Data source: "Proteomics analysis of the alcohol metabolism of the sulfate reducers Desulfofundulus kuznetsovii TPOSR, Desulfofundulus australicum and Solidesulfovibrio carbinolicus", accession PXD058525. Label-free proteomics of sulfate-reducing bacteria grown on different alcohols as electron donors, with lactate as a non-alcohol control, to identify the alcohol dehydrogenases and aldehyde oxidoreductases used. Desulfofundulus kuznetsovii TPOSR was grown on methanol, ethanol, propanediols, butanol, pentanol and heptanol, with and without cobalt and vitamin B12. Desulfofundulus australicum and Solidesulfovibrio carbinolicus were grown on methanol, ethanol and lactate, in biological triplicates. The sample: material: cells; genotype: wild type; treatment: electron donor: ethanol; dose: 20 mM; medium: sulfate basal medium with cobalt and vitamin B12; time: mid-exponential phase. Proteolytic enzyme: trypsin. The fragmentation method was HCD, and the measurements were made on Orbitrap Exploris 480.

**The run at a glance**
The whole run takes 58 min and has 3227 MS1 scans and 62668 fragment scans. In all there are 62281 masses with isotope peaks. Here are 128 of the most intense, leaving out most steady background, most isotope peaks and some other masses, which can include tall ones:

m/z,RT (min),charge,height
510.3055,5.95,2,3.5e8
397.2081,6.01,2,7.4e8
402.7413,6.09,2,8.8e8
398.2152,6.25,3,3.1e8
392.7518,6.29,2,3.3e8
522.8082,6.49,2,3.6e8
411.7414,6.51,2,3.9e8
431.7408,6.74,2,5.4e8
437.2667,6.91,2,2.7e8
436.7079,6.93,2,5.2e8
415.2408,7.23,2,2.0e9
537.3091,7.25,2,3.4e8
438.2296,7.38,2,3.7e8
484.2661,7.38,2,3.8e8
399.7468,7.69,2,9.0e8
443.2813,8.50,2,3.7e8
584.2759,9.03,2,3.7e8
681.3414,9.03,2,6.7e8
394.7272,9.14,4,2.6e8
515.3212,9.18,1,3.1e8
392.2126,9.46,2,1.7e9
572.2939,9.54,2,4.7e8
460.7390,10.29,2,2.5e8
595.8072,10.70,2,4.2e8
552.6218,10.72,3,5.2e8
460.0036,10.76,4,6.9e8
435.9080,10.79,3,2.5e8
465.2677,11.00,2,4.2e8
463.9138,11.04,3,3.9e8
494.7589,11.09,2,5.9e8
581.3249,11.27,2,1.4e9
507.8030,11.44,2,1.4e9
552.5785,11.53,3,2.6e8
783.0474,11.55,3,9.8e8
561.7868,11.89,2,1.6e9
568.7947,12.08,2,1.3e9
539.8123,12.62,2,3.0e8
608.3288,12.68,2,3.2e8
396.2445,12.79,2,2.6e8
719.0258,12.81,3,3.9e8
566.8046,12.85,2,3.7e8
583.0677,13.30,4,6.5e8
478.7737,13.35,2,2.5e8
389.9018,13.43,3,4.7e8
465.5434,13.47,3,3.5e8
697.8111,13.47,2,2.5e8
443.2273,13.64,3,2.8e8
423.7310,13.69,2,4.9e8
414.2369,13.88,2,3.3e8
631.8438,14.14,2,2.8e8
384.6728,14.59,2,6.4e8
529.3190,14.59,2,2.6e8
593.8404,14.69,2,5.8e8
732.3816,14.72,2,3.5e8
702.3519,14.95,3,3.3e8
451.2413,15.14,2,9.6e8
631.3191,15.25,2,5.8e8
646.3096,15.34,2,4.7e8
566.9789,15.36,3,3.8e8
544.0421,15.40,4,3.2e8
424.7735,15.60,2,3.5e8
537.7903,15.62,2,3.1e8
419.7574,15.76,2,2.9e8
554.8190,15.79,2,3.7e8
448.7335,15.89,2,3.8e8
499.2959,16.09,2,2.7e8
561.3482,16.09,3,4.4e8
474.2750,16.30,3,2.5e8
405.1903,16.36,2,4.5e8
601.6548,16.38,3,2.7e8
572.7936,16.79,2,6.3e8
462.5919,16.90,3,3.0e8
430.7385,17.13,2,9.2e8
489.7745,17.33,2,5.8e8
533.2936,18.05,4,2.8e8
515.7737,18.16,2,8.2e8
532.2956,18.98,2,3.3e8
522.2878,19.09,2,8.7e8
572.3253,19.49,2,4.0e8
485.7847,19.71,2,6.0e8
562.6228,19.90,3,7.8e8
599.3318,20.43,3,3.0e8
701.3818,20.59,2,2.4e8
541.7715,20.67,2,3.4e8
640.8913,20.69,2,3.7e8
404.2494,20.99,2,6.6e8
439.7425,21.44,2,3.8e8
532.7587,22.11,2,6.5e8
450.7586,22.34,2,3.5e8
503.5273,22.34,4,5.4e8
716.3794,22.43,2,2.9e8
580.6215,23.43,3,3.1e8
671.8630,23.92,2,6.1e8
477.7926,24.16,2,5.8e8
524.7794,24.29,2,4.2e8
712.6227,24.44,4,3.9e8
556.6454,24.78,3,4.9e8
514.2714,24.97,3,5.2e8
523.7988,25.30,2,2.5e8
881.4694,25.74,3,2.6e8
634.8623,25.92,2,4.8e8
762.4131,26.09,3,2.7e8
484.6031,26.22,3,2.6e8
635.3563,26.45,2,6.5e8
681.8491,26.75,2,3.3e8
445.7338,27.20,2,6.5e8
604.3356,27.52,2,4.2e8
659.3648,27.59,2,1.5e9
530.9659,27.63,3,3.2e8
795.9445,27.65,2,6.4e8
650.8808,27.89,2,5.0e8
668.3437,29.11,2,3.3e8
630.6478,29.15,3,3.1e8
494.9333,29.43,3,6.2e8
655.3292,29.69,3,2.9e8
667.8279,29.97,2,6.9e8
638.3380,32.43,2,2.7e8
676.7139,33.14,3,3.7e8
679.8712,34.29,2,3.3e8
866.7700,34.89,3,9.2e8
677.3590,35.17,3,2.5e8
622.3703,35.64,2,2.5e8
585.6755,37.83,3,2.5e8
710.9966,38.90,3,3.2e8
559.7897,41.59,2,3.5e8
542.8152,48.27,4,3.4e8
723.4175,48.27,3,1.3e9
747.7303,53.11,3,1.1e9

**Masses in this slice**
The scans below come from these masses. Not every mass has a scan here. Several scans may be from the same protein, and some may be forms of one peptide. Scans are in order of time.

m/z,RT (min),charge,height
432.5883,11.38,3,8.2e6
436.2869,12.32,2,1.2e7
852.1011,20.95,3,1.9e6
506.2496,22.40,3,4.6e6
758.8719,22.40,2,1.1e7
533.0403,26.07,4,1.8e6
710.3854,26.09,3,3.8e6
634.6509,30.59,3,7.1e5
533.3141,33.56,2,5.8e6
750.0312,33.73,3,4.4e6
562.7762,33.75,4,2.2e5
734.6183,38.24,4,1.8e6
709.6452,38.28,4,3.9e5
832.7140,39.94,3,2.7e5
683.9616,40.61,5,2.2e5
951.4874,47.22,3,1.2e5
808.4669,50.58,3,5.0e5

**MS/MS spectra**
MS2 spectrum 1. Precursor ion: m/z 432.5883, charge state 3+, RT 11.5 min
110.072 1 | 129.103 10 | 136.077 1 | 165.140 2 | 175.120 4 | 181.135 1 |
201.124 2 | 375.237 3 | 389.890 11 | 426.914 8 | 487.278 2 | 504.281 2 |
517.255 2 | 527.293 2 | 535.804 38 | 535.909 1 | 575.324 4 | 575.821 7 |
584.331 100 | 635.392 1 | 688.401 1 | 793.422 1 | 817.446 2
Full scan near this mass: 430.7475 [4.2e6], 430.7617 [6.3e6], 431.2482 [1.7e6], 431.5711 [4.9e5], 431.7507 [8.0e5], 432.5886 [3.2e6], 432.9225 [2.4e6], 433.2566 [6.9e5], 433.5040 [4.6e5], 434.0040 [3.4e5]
Peptide: KPPRELAESLR (near certain)
Interpreted peaks:
175.120 → y1
375.237 → y3
504.281 → y4
575.324 → y5
688.401 → y6
817.446 → y7
487.278 → y8(2+)
535.804 → y9(2+)
584.331 → y10(2+)
389.890 → y10(3+)
527.293 → y9-NH3(2+)
575.821 → y10-NH3(2+)
426.914 → parent-NH3(3+)
201.124 → SL internal

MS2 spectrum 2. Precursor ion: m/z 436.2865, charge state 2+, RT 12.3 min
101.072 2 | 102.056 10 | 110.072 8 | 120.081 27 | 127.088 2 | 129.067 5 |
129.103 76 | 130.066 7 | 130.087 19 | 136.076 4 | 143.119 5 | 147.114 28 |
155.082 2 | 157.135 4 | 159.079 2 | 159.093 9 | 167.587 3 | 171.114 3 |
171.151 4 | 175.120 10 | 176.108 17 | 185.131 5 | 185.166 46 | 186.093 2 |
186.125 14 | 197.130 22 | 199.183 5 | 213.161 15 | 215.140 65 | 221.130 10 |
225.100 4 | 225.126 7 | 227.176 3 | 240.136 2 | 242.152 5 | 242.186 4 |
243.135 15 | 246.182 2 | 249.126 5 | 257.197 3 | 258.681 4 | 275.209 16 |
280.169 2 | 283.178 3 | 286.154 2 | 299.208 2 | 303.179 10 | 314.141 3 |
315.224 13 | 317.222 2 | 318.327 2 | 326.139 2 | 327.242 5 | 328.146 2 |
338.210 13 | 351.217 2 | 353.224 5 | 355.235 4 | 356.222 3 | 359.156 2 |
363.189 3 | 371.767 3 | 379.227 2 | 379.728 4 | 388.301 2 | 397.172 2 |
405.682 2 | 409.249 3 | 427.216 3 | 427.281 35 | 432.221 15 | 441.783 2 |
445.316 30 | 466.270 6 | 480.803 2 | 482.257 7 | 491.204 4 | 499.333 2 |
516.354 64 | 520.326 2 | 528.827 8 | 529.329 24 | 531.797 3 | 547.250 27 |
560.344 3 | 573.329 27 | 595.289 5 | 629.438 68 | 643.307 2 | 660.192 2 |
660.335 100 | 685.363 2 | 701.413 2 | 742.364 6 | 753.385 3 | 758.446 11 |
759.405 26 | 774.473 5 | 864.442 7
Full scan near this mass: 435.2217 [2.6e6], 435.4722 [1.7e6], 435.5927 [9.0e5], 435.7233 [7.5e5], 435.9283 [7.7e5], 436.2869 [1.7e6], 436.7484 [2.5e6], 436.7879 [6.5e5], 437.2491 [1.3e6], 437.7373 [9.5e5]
Peptide: EILAGIKK (very likely)
Interpreted peaks:
147.114 → y1
275.209 → y2
445.316 → y4
516.354 → y5
258.681 → y5(2+)
629.438 → y6
315.224 → y6(2+)
371.767 → y7(2+)
243.135 → b2
356.222 → b3
129.103 → y1-H2O
130.087 → y1-NH3
257.197 → y2-H2O
499.333 → y5-NH3
225.126 → b2-H2O
338.210 → b3-H2O
409.249 → b4-H2O
466.270 → b5-H2O
102.056 → a1
215.140 → a2
427.281 → parent-H2O(2+)
242.152 → LAG internal
299.208 → GIK internal
355.235 → ILAG internal

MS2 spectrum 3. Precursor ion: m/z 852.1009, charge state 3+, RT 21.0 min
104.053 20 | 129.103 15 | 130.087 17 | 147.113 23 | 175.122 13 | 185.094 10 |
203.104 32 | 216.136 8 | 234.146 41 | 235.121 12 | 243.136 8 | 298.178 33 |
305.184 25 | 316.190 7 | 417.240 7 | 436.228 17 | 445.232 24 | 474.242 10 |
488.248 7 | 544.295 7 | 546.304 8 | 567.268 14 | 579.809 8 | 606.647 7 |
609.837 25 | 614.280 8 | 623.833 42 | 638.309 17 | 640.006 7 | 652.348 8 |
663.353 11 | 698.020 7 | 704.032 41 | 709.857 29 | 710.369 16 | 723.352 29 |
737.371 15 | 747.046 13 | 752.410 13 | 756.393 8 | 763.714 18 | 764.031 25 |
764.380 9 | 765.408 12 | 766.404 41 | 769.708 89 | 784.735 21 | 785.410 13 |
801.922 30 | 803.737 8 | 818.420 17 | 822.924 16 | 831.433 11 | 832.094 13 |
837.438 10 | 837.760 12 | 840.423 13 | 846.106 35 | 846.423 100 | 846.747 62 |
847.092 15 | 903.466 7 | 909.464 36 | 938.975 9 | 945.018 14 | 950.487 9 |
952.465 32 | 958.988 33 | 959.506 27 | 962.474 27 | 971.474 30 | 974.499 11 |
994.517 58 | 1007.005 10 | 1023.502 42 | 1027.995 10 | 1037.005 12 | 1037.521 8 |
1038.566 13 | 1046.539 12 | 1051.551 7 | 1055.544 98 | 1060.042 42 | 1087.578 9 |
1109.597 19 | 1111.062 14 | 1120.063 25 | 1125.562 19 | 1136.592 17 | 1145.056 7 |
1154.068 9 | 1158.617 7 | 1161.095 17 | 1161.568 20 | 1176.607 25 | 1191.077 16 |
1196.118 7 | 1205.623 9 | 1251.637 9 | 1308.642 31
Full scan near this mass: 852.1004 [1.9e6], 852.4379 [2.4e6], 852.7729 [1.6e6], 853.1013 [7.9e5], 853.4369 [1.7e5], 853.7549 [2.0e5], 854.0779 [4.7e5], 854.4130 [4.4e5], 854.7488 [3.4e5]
Peptide: TTIEPPRDKAHGDLATNVAMMASK (near certain)
Interpreted peaks:
147.113 → y1
234.146 → y2
305.184 → y3
436.228 → y4
567.268 → y5
638.309 → y6
737.371 → y7
952.465 → y9
1023.502 → y10
1136.592 → y11
1251.637 → y12
1308.642 → y13
723.352 → y14(2+)
822.924 → y16(2+)
1007.005 → y19(2+)
1055.544 → y20(2+)
1120.063 → y21(2+)
747.046 → y21(3+)
1176.607 → y22(2+)
784.735 → y22(3+)
818.420 → y23(3+)
203.104 → b2
316.190 → b3
445.232 → b4
1038.566 → b9
1109.597 → b10
623.833 → b11(2+)
652.348 → b12(2+)
709.857 → b13(2+)
766.404 → b14(2+)
801.922 → b15(2+)
909.464 → b17(2+)
958.988 → b18(2+)
994.517 → b19(2+)
1060.042 → b20(2+)
1125.562 → b21(2+)
1161.095 → b22(2+)
129.103 → y1-H2O
130.087 → y1-NH3
216.136 → y2-H2O
1046.539 → y20-H2O(2+)
1111.062 → y21-H2O(2+)
185.094 → b2-H2O
298.178 → b3-H2O
546.304 → b10-H2O(2+)
950.487 → b18-NH3(2+)
417.240 → a4
846.106 → parent-H2O(3+)
846.423 → parent-NH3(3+)
243.136 → IE internal
104.053 → imm M

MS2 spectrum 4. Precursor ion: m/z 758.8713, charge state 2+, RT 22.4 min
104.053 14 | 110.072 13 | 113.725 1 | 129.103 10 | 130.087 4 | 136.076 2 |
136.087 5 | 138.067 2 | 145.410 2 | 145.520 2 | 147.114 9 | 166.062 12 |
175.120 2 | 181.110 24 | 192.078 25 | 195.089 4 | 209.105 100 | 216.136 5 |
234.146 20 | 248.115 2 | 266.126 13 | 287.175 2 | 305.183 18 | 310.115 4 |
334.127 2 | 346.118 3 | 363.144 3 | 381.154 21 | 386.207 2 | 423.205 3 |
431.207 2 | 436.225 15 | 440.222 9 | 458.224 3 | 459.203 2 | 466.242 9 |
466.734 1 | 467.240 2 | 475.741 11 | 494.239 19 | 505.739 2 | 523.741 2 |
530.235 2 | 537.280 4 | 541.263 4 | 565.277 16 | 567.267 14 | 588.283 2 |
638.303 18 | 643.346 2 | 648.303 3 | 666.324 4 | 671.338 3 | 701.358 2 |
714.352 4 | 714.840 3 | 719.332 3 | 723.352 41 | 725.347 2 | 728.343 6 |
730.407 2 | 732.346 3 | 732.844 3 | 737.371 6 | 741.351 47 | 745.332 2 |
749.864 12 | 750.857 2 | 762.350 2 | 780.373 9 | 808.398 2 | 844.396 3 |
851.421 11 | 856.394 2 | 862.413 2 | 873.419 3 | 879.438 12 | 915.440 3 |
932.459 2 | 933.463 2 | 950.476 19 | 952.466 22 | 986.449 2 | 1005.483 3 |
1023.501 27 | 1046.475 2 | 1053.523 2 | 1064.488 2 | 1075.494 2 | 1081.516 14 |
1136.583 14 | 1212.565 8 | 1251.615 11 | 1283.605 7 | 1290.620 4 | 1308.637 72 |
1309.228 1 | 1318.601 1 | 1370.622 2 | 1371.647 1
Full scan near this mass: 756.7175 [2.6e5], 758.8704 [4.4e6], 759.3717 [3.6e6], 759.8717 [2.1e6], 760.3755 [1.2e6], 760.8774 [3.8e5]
Relative to scan 3, the neutral mass is about 1037.55 Da lighter. Shared peaks include that scan's y6, y7, y9, y10, y11, y12, y13 and y14(2+). Moved by the same mass, divided by the ion's charge: scan 3's b18(2+) to 440.222 (b9(2+) here), b19(2+) to 475.741 (b10(2+) here), b20(2+) to 541.263 (b11(2+) here).
Peptide: AHGDLATNVAMMASK (near certain)
Interpreted peaks:
147.114 → y1
234.146 → y2
305.183 → y3
436.225 → y4
567.267 → y5
638.303 → y6
737.371 → y7
851.421 → y8
952.466 → y9
1023.501 → y10
1136.583 → y11
1251.615 → y12
1308.637 → y13
723.352 → y14(2+)
209.105 → b2
266.126 → b3
381.154 → b4
494.239 → b5
565.277 → b6
666.324 → b7
780.373 → b8
879.438 → b9
440.222 → b9(2+)
950.476 → b10
475.741 → b10(2+)
1081.516 → b11
541.263 → b11(2+)
1212.565 → b12
1283.605 → b13
1370.622 → b14
129.103 → y1-H2O
130.087 → y1-NH3
216.136 → y2-H2O
287.175 → y3-H2O
1005.483 → y10-H2O
1290.620 → y13-H2O
714.352 → y14-H2O(2+)
714.840 → y14-NH3(2+)
248.115 → b3-H2O
363.144 → b4-H2O
762.350 → b8-H2O
862.413 → b9-NH3
932.459 → b10-H2O
466.734 → b10-H2O(2+)
1064.488 → b11-NH3
181.110 → a2
466.242 → a5
537.280 → a6
1053.523 → a11
749.864 → parent-H2O(2+)
195.089 → HG internal
310.115 → HGD internal
334.127 → AMM internal
386.207 → ATNV internal
104.053 → imm M
110.072 → imm H
933.463 → b10-H2O iso1

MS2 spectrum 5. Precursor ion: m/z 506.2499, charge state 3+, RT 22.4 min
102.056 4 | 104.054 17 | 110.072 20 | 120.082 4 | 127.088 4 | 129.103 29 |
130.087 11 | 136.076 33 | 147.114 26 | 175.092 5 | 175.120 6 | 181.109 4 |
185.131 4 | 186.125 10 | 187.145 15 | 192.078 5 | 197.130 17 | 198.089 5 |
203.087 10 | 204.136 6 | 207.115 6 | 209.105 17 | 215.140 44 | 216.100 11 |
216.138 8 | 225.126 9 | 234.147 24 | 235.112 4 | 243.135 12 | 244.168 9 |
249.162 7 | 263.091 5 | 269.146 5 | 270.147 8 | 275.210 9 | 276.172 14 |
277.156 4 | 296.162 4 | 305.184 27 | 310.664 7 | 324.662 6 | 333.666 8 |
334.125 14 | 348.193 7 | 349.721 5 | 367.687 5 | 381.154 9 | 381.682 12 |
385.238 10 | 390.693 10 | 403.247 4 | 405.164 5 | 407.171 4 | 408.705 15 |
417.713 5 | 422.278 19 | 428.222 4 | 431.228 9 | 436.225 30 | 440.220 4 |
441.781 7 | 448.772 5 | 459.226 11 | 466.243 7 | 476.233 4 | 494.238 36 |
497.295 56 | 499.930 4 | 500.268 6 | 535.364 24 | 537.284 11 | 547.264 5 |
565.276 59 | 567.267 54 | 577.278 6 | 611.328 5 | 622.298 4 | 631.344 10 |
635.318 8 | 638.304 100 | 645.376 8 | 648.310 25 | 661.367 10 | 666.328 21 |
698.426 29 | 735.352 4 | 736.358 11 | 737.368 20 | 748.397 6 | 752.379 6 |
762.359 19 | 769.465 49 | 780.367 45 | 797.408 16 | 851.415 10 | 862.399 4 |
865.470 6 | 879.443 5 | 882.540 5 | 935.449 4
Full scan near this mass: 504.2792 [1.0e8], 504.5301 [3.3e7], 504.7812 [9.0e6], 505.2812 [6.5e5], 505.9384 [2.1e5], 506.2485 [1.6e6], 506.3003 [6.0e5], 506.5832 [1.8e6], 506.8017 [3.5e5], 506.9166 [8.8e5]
The same neutral mass as scan 4, in a different charge state and at about the same time. Recurring here: scan 4's y1, y2, y3, y4, y5, y6, y7 and y8.
Peptide: AHGDLATNVAMMASK (near certain)
Interpreted peaks:
147.114 → y1
234.147 → y2
305.184 → y3
436.225 → y4
567.267 → y5
638.304 → y6
737.368 → y7
851.415 → y8
209.105 → b2
381.154 → b4
494.238 → b5
565.276 → b6
666.328 → b7
333.666 → b7(2+)
780.367 → b8
390.693 → b8(2+)
879.443 → b9
440.220 → b9(2+)
129.103 → y1-H2O
130.087 → y1-NH3
216.138 → y2-H2O
935.449 → y9-NH3
476.233 → b5-H2O
547.264 → b6-H2O
648.310 → b7-H2O
324.662 → b7-H2O(2+)
762.359 → b8-H2O
381.682 → b8-H2O(2+)
181.109 → a2
466.243 → a5
537.284 → a6
175.092 → AM-CO internal
185.131 → LA internal
198.089 → TN-H2O internal
203.087 → AM internal
216.100 → TN internal
263.091 → MM internal
334.125 → AMM internal
405.164 → AMMA internal
104.054 → imm M
110.072 → imm H

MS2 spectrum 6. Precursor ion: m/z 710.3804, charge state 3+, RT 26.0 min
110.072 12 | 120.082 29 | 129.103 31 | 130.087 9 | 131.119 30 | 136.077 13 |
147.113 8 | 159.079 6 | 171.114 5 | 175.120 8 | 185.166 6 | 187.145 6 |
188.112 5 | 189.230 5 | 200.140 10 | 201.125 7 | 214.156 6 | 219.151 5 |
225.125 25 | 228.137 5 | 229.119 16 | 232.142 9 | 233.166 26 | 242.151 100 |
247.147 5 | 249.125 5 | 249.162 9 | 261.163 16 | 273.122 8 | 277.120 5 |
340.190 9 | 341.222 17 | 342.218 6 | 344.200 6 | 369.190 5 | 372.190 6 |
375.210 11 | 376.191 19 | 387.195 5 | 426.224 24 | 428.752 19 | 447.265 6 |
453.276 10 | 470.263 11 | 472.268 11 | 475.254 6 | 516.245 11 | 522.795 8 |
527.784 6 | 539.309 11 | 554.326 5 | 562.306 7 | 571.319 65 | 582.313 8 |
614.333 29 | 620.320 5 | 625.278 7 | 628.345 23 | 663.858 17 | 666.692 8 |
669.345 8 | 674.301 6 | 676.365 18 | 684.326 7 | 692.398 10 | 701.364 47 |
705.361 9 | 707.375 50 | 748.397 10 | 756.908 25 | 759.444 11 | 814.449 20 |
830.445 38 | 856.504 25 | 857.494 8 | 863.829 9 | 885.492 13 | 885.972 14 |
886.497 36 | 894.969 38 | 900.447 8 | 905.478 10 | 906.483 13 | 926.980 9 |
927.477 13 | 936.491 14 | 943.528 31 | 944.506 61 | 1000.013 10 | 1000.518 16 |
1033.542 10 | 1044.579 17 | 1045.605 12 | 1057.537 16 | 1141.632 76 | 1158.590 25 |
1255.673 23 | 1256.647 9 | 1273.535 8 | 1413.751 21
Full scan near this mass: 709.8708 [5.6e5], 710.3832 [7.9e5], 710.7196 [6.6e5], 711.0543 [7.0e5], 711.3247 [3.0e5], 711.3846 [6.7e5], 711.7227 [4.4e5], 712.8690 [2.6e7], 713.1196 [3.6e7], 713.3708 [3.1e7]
Peptide: IQVEFVSANPTGPLHIGHGR (very likely)
Interpreted peaks:
175.120 → y1
232.142 → y2
426.224 → y4
539.309 → y5
676.365 → y6
886.497 → y8
943.528 → y9
472.268 → y9(2+)
1044.579 → y10
522.795 → y10(2+)
1141.632 → y11
571.319 → y11(2+)
1255.673 → y12
628.345 → y12(2+)
663.858 → y13(2+)
1413.751 → y14
707.375 → y14(2+)
756.908 → y15(2+)
830.445 → y16(2+)
894.969 → y17(2+)
944.506 → y18(2+)
242.151 → b2
341.222 → b3
470.263 → b4
748.397 → y15-NH3(2+)
1000.013 → y19-NH3(2+)
225.125 → b2-NH3
214.156 → a2
159.079 → SA internal
171.114 → IG internal
200.140 → QV-CO internal
201.125 → VE-CO internal
219.151 → FV-CO internal
228.137 → QV internal
229.119 → VE internal
247.147 → FV internal
249.125 → EF-CO internal
273.122 → SAN internal
277.120 → EF internal
372.190 → VSAN internal
376.191 → VEF internal
110.072 → imm H
120.082 → imm F
1000.518 → y19-NH3(2+) iso1

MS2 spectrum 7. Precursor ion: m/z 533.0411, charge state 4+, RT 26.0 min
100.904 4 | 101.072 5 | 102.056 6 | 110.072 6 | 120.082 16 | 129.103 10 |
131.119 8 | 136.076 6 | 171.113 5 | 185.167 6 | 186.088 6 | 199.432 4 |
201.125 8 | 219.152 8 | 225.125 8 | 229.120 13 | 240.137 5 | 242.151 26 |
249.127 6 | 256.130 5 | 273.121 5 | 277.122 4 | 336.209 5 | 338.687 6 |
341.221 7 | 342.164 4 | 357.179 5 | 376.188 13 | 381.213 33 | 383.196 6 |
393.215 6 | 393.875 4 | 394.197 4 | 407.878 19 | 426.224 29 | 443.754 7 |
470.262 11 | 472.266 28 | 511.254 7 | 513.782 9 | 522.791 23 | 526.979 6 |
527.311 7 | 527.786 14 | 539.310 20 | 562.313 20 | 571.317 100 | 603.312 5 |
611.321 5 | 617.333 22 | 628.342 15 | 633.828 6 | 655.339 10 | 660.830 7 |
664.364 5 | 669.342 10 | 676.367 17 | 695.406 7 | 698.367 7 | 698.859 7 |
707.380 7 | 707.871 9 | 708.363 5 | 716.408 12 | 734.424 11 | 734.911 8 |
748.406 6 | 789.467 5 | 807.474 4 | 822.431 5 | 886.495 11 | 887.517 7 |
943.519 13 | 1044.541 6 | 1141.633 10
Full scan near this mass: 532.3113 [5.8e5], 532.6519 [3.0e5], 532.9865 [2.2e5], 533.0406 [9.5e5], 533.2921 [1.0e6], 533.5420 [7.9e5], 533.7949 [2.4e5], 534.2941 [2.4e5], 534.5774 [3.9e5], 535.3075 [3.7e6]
The same neutral mass as scan 6, at another charge and at about the same time. Shared peaks include that scan's y8, y9, y9(2+), y10(2+), y11, y11(2+), y12(2+) and y14(2+).
Peptide: IQVEFVSANPTGPLHIGHGR (near certain)
Interpreted peaks:
426.224 → y4
539.310 → y5
676.367 → y6
338.687 → y6(2+)
886.495 → y8
443.754 → y8(2+)
943.519 → y9
472.266 → y9(2+)
522.791 → y10(2+)
1141.633 → y11
571.317 → y11(2+)
381.213 → y11(3+)
628.342 → y12(2+)
707.380 → y14(2+)
242.151 → b2
341.221 → b3
470.262 → b4
617.333 → b5
716.408 → b6
513.782 → y10-H2O(2+)
562.313 → y11-H2O(2+)
655.339 → y13-NH3(2+)
698.367 → y14-H2O(2+)
698.859 → y14-NH3(2+)
748.406 → y15-NH3(2+)
225.125 → b2-NH3
171.113 → IG internal
186.088 → AN internal
201.125 → VE-CO internal
229.120 → VE internal
256.130 → PTG internal
273.121 → SAN internal
277.122 → EF internal
357.179 → QVE internal
376.188 → VEF internal
101.072 → imm Q
102.056 → imm E
110.072 → imm H
120.082 → imm F

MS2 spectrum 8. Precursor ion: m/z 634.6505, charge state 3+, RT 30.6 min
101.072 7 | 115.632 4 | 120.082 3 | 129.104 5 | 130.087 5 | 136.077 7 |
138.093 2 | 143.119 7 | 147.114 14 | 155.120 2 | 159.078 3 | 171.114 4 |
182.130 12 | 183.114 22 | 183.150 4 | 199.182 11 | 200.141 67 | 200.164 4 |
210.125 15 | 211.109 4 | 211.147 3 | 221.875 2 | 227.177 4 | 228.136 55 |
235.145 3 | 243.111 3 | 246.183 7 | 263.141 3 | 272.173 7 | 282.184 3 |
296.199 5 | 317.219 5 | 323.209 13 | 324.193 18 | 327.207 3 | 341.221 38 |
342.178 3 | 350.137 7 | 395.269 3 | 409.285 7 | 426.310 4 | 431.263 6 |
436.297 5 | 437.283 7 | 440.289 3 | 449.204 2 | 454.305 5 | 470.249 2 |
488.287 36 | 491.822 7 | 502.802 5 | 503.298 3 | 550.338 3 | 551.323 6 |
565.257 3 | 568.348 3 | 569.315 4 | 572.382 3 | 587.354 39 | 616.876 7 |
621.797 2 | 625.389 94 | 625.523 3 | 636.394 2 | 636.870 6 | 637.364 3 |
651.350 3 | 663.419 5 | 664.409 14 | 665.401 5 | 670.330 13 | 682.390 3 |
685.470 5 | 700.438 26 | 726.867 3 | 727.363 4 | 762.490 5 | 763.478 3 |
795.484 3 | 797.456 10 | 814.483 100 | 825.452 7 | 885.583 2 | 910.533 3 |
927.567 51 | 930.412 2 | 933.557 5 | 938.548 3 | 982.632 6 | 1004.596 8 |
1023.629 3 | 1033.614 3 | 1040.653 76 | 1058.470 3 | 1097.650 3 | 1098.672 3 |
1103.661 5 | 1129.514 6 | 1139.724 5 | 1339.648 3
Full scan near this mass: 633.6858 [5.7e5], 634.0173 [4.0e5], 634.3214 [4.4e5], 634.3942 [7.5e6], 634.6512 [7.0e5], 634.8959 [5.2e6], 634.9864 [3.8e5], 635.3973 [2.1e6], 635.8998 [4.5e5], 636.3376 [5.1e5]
Peptide: GEYVIPLAQDMVDTHGR at M+1 (likely)
Interpreted peaks:
470.249 → y4
930.412 → y8
1058.470 → y9
1129.514 → y10
565.257 → y10(2+)
621.797 → y11(2+)
1339.648 → y12
670.330 → y12(2+)
726.867 → y13(2+)
350.137 → b3
449.204 → b4
825.452 → b8-H2O
159.078 → a2
101.072 → imm Q
136.077 → imm Y
727.363 → y13(2+) iso1

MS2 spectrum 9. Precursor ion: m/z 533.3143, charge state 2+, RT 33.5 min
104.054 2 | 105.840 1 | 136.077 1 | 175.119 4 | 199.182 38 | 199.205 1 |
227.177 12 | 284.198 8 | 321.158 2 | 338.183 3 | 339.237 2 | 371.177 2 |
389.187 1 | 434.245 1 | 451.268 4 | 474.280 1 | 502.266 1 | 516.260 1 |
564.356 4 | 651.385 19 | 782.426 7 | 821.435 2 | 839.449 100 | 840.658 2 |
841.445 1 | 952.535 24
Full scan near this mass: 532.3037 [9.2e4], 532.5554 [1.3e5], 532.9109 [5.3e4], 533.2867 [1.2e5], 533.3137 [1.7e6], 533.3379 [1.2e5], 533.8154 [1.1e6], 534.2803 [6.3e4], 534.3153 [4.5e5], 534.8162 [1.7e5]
Peptide: ILGMSILYR (near certain)
Interpreted peaks:
175.119 → y1
338.183 → y2
451.268 → y3
564.356 → y4
651.385 → y5
782.426 → y6
839.449 → y7
952.535 → y8
227.177 → b2
284.198 → b3
502.266 → b5
321.158 → y2-NH3
434.245 → y3-NH3
821.435 → y7-H2O
199.182 → a2
389.187 → LGMS internal
104.054 → imm M
136.077 → imm Y

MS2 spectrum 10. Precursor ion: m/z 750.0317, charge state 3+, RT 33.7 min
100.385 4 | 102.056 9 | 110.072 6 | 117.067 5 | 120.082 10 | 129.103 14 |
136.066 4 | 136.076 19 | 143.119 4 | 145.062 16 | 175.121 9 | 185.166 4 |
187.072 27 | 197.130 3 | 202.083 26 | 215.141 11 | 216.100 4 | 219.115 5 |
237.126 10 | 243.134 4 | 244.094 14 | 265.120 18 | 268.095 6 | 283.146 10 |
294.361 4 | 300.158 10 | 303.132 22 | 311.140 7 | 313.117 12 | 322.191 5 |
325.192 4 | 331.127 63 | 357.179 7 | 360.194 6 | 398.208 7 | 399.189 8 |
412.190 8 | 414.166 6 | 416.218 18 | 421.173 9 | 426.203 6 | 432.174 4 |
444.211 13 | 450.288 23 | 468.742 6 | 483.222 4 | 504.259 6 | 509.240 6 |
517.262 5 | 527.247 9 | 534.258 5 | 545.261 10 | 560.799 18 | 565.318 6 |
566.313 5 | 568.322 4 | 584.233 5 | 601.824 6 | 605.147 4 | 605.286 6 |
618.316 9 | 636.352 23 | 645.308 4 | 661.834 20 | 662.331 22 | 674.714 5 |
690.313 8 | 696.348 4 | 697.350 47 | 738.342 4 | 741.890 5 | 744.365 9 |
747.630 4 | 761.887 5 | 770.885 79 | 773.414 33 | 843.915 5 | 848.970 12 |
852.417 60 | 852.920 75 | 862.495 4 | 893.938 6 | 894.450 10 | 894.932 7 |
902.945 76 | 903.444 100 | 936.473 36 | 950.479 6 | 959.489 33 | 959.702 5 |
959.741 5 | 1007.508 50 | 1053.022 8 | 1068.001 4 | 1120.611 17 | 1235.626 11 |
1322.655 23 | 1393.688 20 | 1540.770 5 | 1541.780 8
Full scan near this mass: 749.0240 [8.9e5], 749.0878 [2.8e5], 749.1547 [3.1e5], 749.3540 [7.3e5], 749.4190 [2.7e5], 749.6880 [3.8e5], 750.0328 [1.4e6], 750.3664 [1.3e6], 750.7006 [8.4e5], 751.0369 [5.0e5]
Peptide: SGGELTYFASDIAYHADKFR (near certain)
Interpreted peaks:
175.121 → y1
322.191 → y2
450.288 → y3
565.318 → y4
636.352 → y5
773.414 → y6
936.473 → y7
468.742 → y7(2+)
1007.508 → y8
504.259 → y8(2+)
1120.611 → y9
560.799 → y9(2+)
1235.626 → y10
618.316 → y10(2+)
1322.655 → y11
661.834 → y11(2+)
1393.688 → y12
697.350 → y12(2+)
1540.770 → y13
770.885 → y13(2+)
852.417 → y14(2+)
902.945 → y15(2+)
959.489 → y16(2+)
145.062 → b2
202.083 → b3
331.127 → b4
444.211 → b5
545.261 → b6
761.887 → y13-H2O(2+)
843.915 → y14-NH3(2+)
893.938 → y15-H2O(2+)
950.479 → y16-H2O(2+)
313.117 → b4-H2O
426.203 → b5-H2O
527.247 → b6-H2O
690.313 → b7-H2O
117.067 → a2
303.132 → a4
416.218 → a5
517.262 → a6
744.365 → parent-NH3(3+)
187.072 → GE internal
197.130 → LT-H2O internal
215.141 → LT internal
219.115 → FA internal
237.126 → TY-CO internal
243.134 → EL internal
244.094 → GGE internal
265.120 → TY internal
283.146 → YF-CO internal
300.158 → GEL internal
311.140 → YF internal
357.179 → GGEL internal
412.190 → TYF internal
421.173 → FASD internal
102.056 → imm E
110.072 → imm H
120.082 → imm F
136.076 → imm Y
662.331 → y11(2+) iso1
852.920 → y14(2+) iso1
903.444 → y15(2+) iso1
1541.780 → y13 iso1

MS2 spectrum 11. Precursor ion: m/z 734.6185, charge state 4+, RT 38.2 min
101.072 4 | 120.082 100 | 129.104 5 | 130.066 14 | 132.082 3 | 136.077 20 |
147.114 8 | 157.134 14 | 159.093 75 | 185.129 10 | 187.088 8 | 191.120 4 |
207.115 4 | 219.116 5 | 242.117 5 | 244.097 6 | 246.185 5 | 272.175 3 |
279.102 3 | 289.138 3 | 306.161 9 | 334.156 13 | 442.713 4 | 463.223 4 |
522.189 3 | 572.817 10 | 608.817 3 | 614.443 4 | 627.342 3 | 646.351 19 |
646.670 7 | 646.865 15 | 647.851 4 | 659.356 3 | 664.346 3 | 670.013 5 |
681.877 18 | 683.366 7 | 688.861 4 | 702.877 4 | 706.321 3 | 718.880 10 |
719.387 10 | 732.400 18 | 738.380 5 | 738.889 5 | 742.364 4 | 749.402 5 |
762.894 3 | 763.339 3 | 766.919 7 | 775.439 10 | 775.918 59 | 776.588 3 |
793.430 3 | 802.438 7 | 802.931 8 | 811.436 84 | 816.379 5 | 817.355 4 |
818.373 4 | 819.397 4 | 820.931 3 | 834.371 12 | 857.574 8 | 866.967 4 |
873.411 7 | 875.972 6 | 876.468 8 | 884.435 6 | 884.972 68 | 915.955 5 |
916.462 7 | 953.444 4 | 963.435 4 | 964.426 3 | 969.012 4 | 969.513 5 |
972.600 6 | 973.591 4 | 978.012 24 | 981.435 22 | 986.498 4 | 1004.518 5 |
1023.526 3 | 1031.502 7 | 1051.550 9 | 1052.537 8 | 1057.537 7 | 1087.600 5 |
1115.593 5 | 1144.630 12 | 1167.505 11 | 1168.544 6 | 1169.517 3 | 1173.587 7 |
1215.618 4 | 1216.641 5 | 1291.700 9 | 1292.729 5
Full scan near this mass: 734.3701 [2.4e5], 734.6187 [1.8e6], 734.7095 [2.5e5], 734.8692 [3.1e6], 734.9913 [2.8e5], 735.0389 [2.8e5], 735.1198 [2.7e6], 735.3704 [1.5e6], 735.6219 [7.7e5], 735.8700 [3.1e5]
Peptide: LAYDQDGAFWFASTAFGDDKDRVLVK (near certain)
Interpreted peaks:
147.114 → y1
246.185 → y2
614.443 → y5
857.574 → y7
972.600 → y8
1087.600 → y9
1144.630 → y10
572.817 → y10(2+)
1291.700 → y11
646.351 → y11(2+)
681.877 → y12(2+)
732.400 → y13(2+)
775.918 → y14(2+)
811.436 → y15(2+)
884.972 → y16(2+)
978.012 → y17(2+)
1051.550 → y18(2+)
1115.593 → y20(2+)
185.129 → b2
463.223 → b4
706.321 → b6
763.339 → b7
834.371 → b8
981.435 → b9
1167.505 → b10
129.104 → y1-H2O
766.919 → y14-H2O(2+)
802.438 → y15-H2O(2+)
802.931 → y15-NH3(2+)
875.972 → y16-H2O(2+)
876.468 → y16-NH3(2+)
969.012 → y17-H2O(2+)
969.513 → y17-NH3(2+)
817.355 → b8-NH3
963.435 → b9-H2O
964.426 → b9-NH3
157.134 → a2
953.444 → a9
191.120 → AF-CO internal
219.116 → AF internal
244.097 → DQ internal
306.161 → FW-CO internal
334.156 → FW internal
522.189 → YDQD internal
101.072 → imm Q
120.082 → imm F
136.077 → imm Y
159.093 → imm W

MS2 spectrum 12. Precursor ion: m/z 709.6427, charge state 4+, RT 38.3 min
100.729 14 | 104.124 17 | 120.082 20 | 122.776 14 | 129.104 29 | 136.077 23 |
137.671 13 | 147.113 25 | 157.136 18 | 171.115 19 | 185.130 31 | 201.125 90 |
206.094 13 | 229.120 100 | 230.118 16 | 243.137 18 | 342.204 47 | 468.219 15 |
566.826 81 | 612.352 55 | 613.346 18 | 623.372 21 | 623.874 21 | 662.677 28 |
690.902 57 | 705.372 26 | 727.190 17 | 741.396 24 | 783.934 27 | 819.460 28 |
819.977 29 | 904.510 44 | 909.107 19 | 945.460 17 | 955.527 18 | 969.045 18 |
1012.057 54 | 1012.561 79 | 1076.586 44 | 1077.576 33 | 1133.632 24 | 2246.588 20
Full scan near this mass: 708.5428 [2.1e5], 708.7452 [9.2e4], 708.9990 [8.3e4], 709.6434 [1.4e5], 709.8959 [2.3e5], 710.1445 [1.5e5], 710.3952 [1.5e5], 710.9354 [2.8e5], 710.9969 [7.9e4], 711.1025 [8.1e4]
Peptide: DLLASALESQGIAWPVKTTIEPPRDK (very likely)
Interpreted peaks:
147.113 → y1
612.352 → y5
741.396 → y6
955.527 → y8
690.902 → y12(2+)
783.934 → y13(2+)
819.460 → y14(2+)
904.510 → y16(2+)
1012.057 → y18(2+)
1076.586 → y19(2+)
229.120 → b2
342.204 → b3
129.104 → y1-H2O
201.125 → a2
157.136 → LA-CO internal
171.115 → GI internal
185.130 → LA internal
243.137 → LE internal
1012.561 → y18(2+) iso1

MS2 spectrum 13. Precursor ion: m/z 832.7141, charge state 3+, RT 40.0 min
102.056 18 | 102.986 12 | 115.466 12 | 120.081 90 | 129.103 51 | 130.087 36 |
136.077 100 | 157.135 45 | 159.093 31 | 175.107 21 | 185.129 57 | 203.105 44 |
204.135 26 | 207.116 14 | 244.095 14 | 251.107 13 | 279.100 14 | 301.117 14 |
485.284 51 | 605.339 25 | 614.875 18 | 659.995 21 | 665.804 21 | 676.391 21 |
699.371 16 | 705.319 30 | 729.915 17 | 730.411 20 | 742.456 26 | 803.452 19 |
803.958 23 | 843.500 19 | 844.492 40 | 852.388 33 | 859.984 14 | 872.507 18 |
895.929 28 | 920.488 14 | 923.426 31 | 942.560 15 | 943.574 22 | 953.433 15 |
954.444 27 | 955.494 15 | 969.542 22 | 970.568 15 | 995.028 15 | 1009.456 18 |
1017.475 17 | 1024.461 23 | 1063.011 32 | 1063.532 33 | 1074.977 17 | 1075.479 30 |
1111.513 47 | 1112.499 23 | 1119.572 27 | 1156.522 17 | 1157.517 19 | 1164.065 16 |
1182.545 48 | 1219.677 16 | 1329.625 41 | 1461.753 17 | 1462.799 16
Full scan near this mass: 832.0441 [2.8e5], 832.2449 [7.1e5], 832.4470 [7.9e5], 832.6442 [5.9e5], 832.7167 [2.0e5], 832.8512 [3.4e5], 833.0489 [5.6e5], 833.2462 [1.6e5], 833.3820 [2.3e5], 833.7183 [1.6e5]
Against scan 11, this peptide measures about 439.32 Da lighter. Shared peaks include that scan's b2. Moved by the same mass: that scan's y10 to 705.319 (y6 here), y11 to 852.388 (y7 here).
Peptide: LAYDQDGAFWFASTAFGDDKDR (very likely)
Interpreted peaks:
705.319 → y6
852.388 → y7
923.426 → y8
1024.461 → y9
1111.513 → y10
1182.545 → y11
1329.625 → y12
953.433 → y17(2+)
1074.977 → y19(2+)
185.129 → b2
157.135 → a2
244.095 → DGA internal
301.117 → QDG internal
120.081 → imm F
136.077 → imm Y
159.093 → imm W
1075.479 → y19(2+) iso1

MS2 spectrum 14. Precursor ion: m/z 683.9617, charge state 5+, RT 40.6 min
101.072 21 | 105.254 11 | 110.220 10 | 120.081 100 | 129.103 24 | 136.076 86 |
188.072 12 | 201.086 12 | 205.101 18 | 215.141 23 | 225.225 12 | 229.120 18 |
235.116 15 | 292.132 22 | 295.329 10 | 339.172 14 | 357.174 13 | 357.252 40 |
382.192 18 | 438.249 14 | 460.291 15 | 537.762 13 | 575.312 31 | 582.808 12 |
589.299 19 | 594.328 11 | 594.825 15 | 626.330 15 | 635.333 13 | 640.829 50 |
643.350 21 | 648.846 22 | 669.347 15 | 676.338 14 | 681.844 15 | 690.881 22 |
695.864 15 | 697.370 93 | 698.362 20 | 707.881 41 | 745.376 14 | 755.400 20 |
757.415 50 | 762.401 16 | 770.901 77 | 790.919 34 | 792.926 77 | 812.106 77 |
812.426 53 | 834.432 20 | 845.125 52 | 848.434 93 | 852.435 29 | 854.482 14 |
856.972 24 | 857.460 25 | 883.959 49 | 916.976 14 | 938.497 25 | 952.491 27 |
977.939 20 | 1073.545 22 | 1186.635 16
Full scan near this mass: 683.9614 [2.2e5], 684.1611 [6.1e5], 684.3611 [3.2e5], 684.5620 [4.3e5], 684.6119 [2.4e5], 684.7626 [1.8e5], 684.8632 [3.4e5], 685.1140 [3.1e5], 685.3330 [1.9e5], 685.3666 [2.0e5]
Peptide: no reliable match

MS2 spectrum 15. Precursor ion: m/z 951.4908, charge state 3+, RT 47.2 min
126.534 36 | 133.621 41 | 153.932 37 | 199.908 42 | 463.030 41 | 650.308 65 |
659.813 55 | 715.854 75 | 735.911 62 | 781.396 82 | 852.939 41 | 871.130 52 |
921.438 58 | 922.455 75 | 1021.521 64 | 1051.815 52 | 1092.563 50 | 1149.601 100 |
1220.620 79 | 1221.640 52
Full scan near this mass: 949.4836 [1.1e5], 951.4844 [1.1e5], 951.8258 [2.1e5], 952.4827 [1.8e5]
Peptide: VHHDVWFPESTLLAAGAVDAAFTELR (very likely)
Interpreted peaks:
922.455 → y8
1021.521 → y9
1092.563 → y10
1149.601 → y11
1220.620 → y12
921.438 → b7
781.396 → b13(2+)
715.854 → b12-H2O(2+)

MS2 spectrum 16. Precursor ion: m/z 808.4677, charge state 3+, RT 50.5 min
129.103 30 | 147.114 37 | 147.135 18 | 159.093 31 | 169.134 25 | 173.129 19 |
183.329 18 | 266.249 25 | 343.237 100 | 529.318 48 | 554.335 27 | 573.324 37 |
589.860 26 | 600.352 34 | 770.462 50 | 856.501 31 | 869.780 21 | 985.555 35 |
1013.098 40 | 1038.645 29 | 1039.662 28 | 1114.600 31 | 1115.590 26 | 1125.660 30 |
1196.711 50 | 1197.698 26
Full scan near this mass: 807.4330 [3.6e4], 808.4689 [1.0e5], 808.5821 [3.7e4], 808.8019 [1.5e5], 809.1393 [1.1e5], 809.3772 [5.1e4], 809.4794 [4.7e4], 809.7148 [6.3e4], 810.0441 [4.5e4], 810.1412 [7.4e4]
Peptide: ATAILRDLLASALESQGIAWPVK (very likely)
Interpreted peaks:
147.114 → y1
343.237 → y3
529.318 → y4
600.352 → y5
770.462 → y7
985.555 → y9
1114.600 → y10
1038.645 → b10
1196.711 → b12
129.103 → y1-H2O
554.335 → b11-H2O(2+)
159.093 → imm W

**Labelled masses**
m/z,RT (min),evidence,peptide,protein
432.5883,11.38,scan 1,KPPRELAESLR,argS
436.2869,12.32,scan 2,EILAGIKK,argS
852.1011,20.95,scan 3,TTIEPPRDKAHGDLATNVAMMASK,argS
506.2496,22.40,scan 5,AHGDLATNVAMMASK,argS
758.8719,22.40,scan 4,AHGDLATNVAMMASK,argS
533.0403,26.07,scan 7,IQVEFVSANPTGPLHIGHGR,argS
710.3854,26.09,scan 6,IQVEFVSANPTGPLHIGHGR,argS
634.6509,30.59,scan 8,GEYVIPLAQDMVDTHGR at M+1 (uncertain),"argS, if the peptide is right"
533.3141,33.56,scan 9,ILGMSILYR,argS
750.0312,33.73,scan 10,SGGELTYFASDIAYHADKFR,argS
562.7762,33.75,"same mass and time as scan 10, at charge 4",SGGELTYFASDIAYHADKFR,argS
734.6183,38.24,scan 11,LAYDQDGAFWFASTAFGDDKDRVLVK,argS
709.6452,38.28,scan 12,DLLASALESQGIAWPVKTTIEPPRDK,argS
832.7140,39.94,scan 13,LAYDQDGAFWFASTAFGDDKDR,argS
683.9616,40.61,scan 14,unknown,-
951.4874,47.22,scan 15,VHHDVWFPESTLLAAGAVDAAFTELR,argS
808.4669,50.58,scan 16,ATAILRDLLASALESQGIAWPVK,argS

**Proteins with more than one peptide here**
- Scans 1, 2, 3, 4, 5, 6, 7, 9, 10, 11, 12, 13, 15 and 16: 12 peptides of Arginine--tRNA ligase (argS, A0A4P6HNX3, Solidesulfovibrio carbinolicus). These scans cover residues 3-49, 53-63, 117-136, 170-178, 233-240, 247-272 and 276-321 of its 551 residues. Scan 8 may belong here too.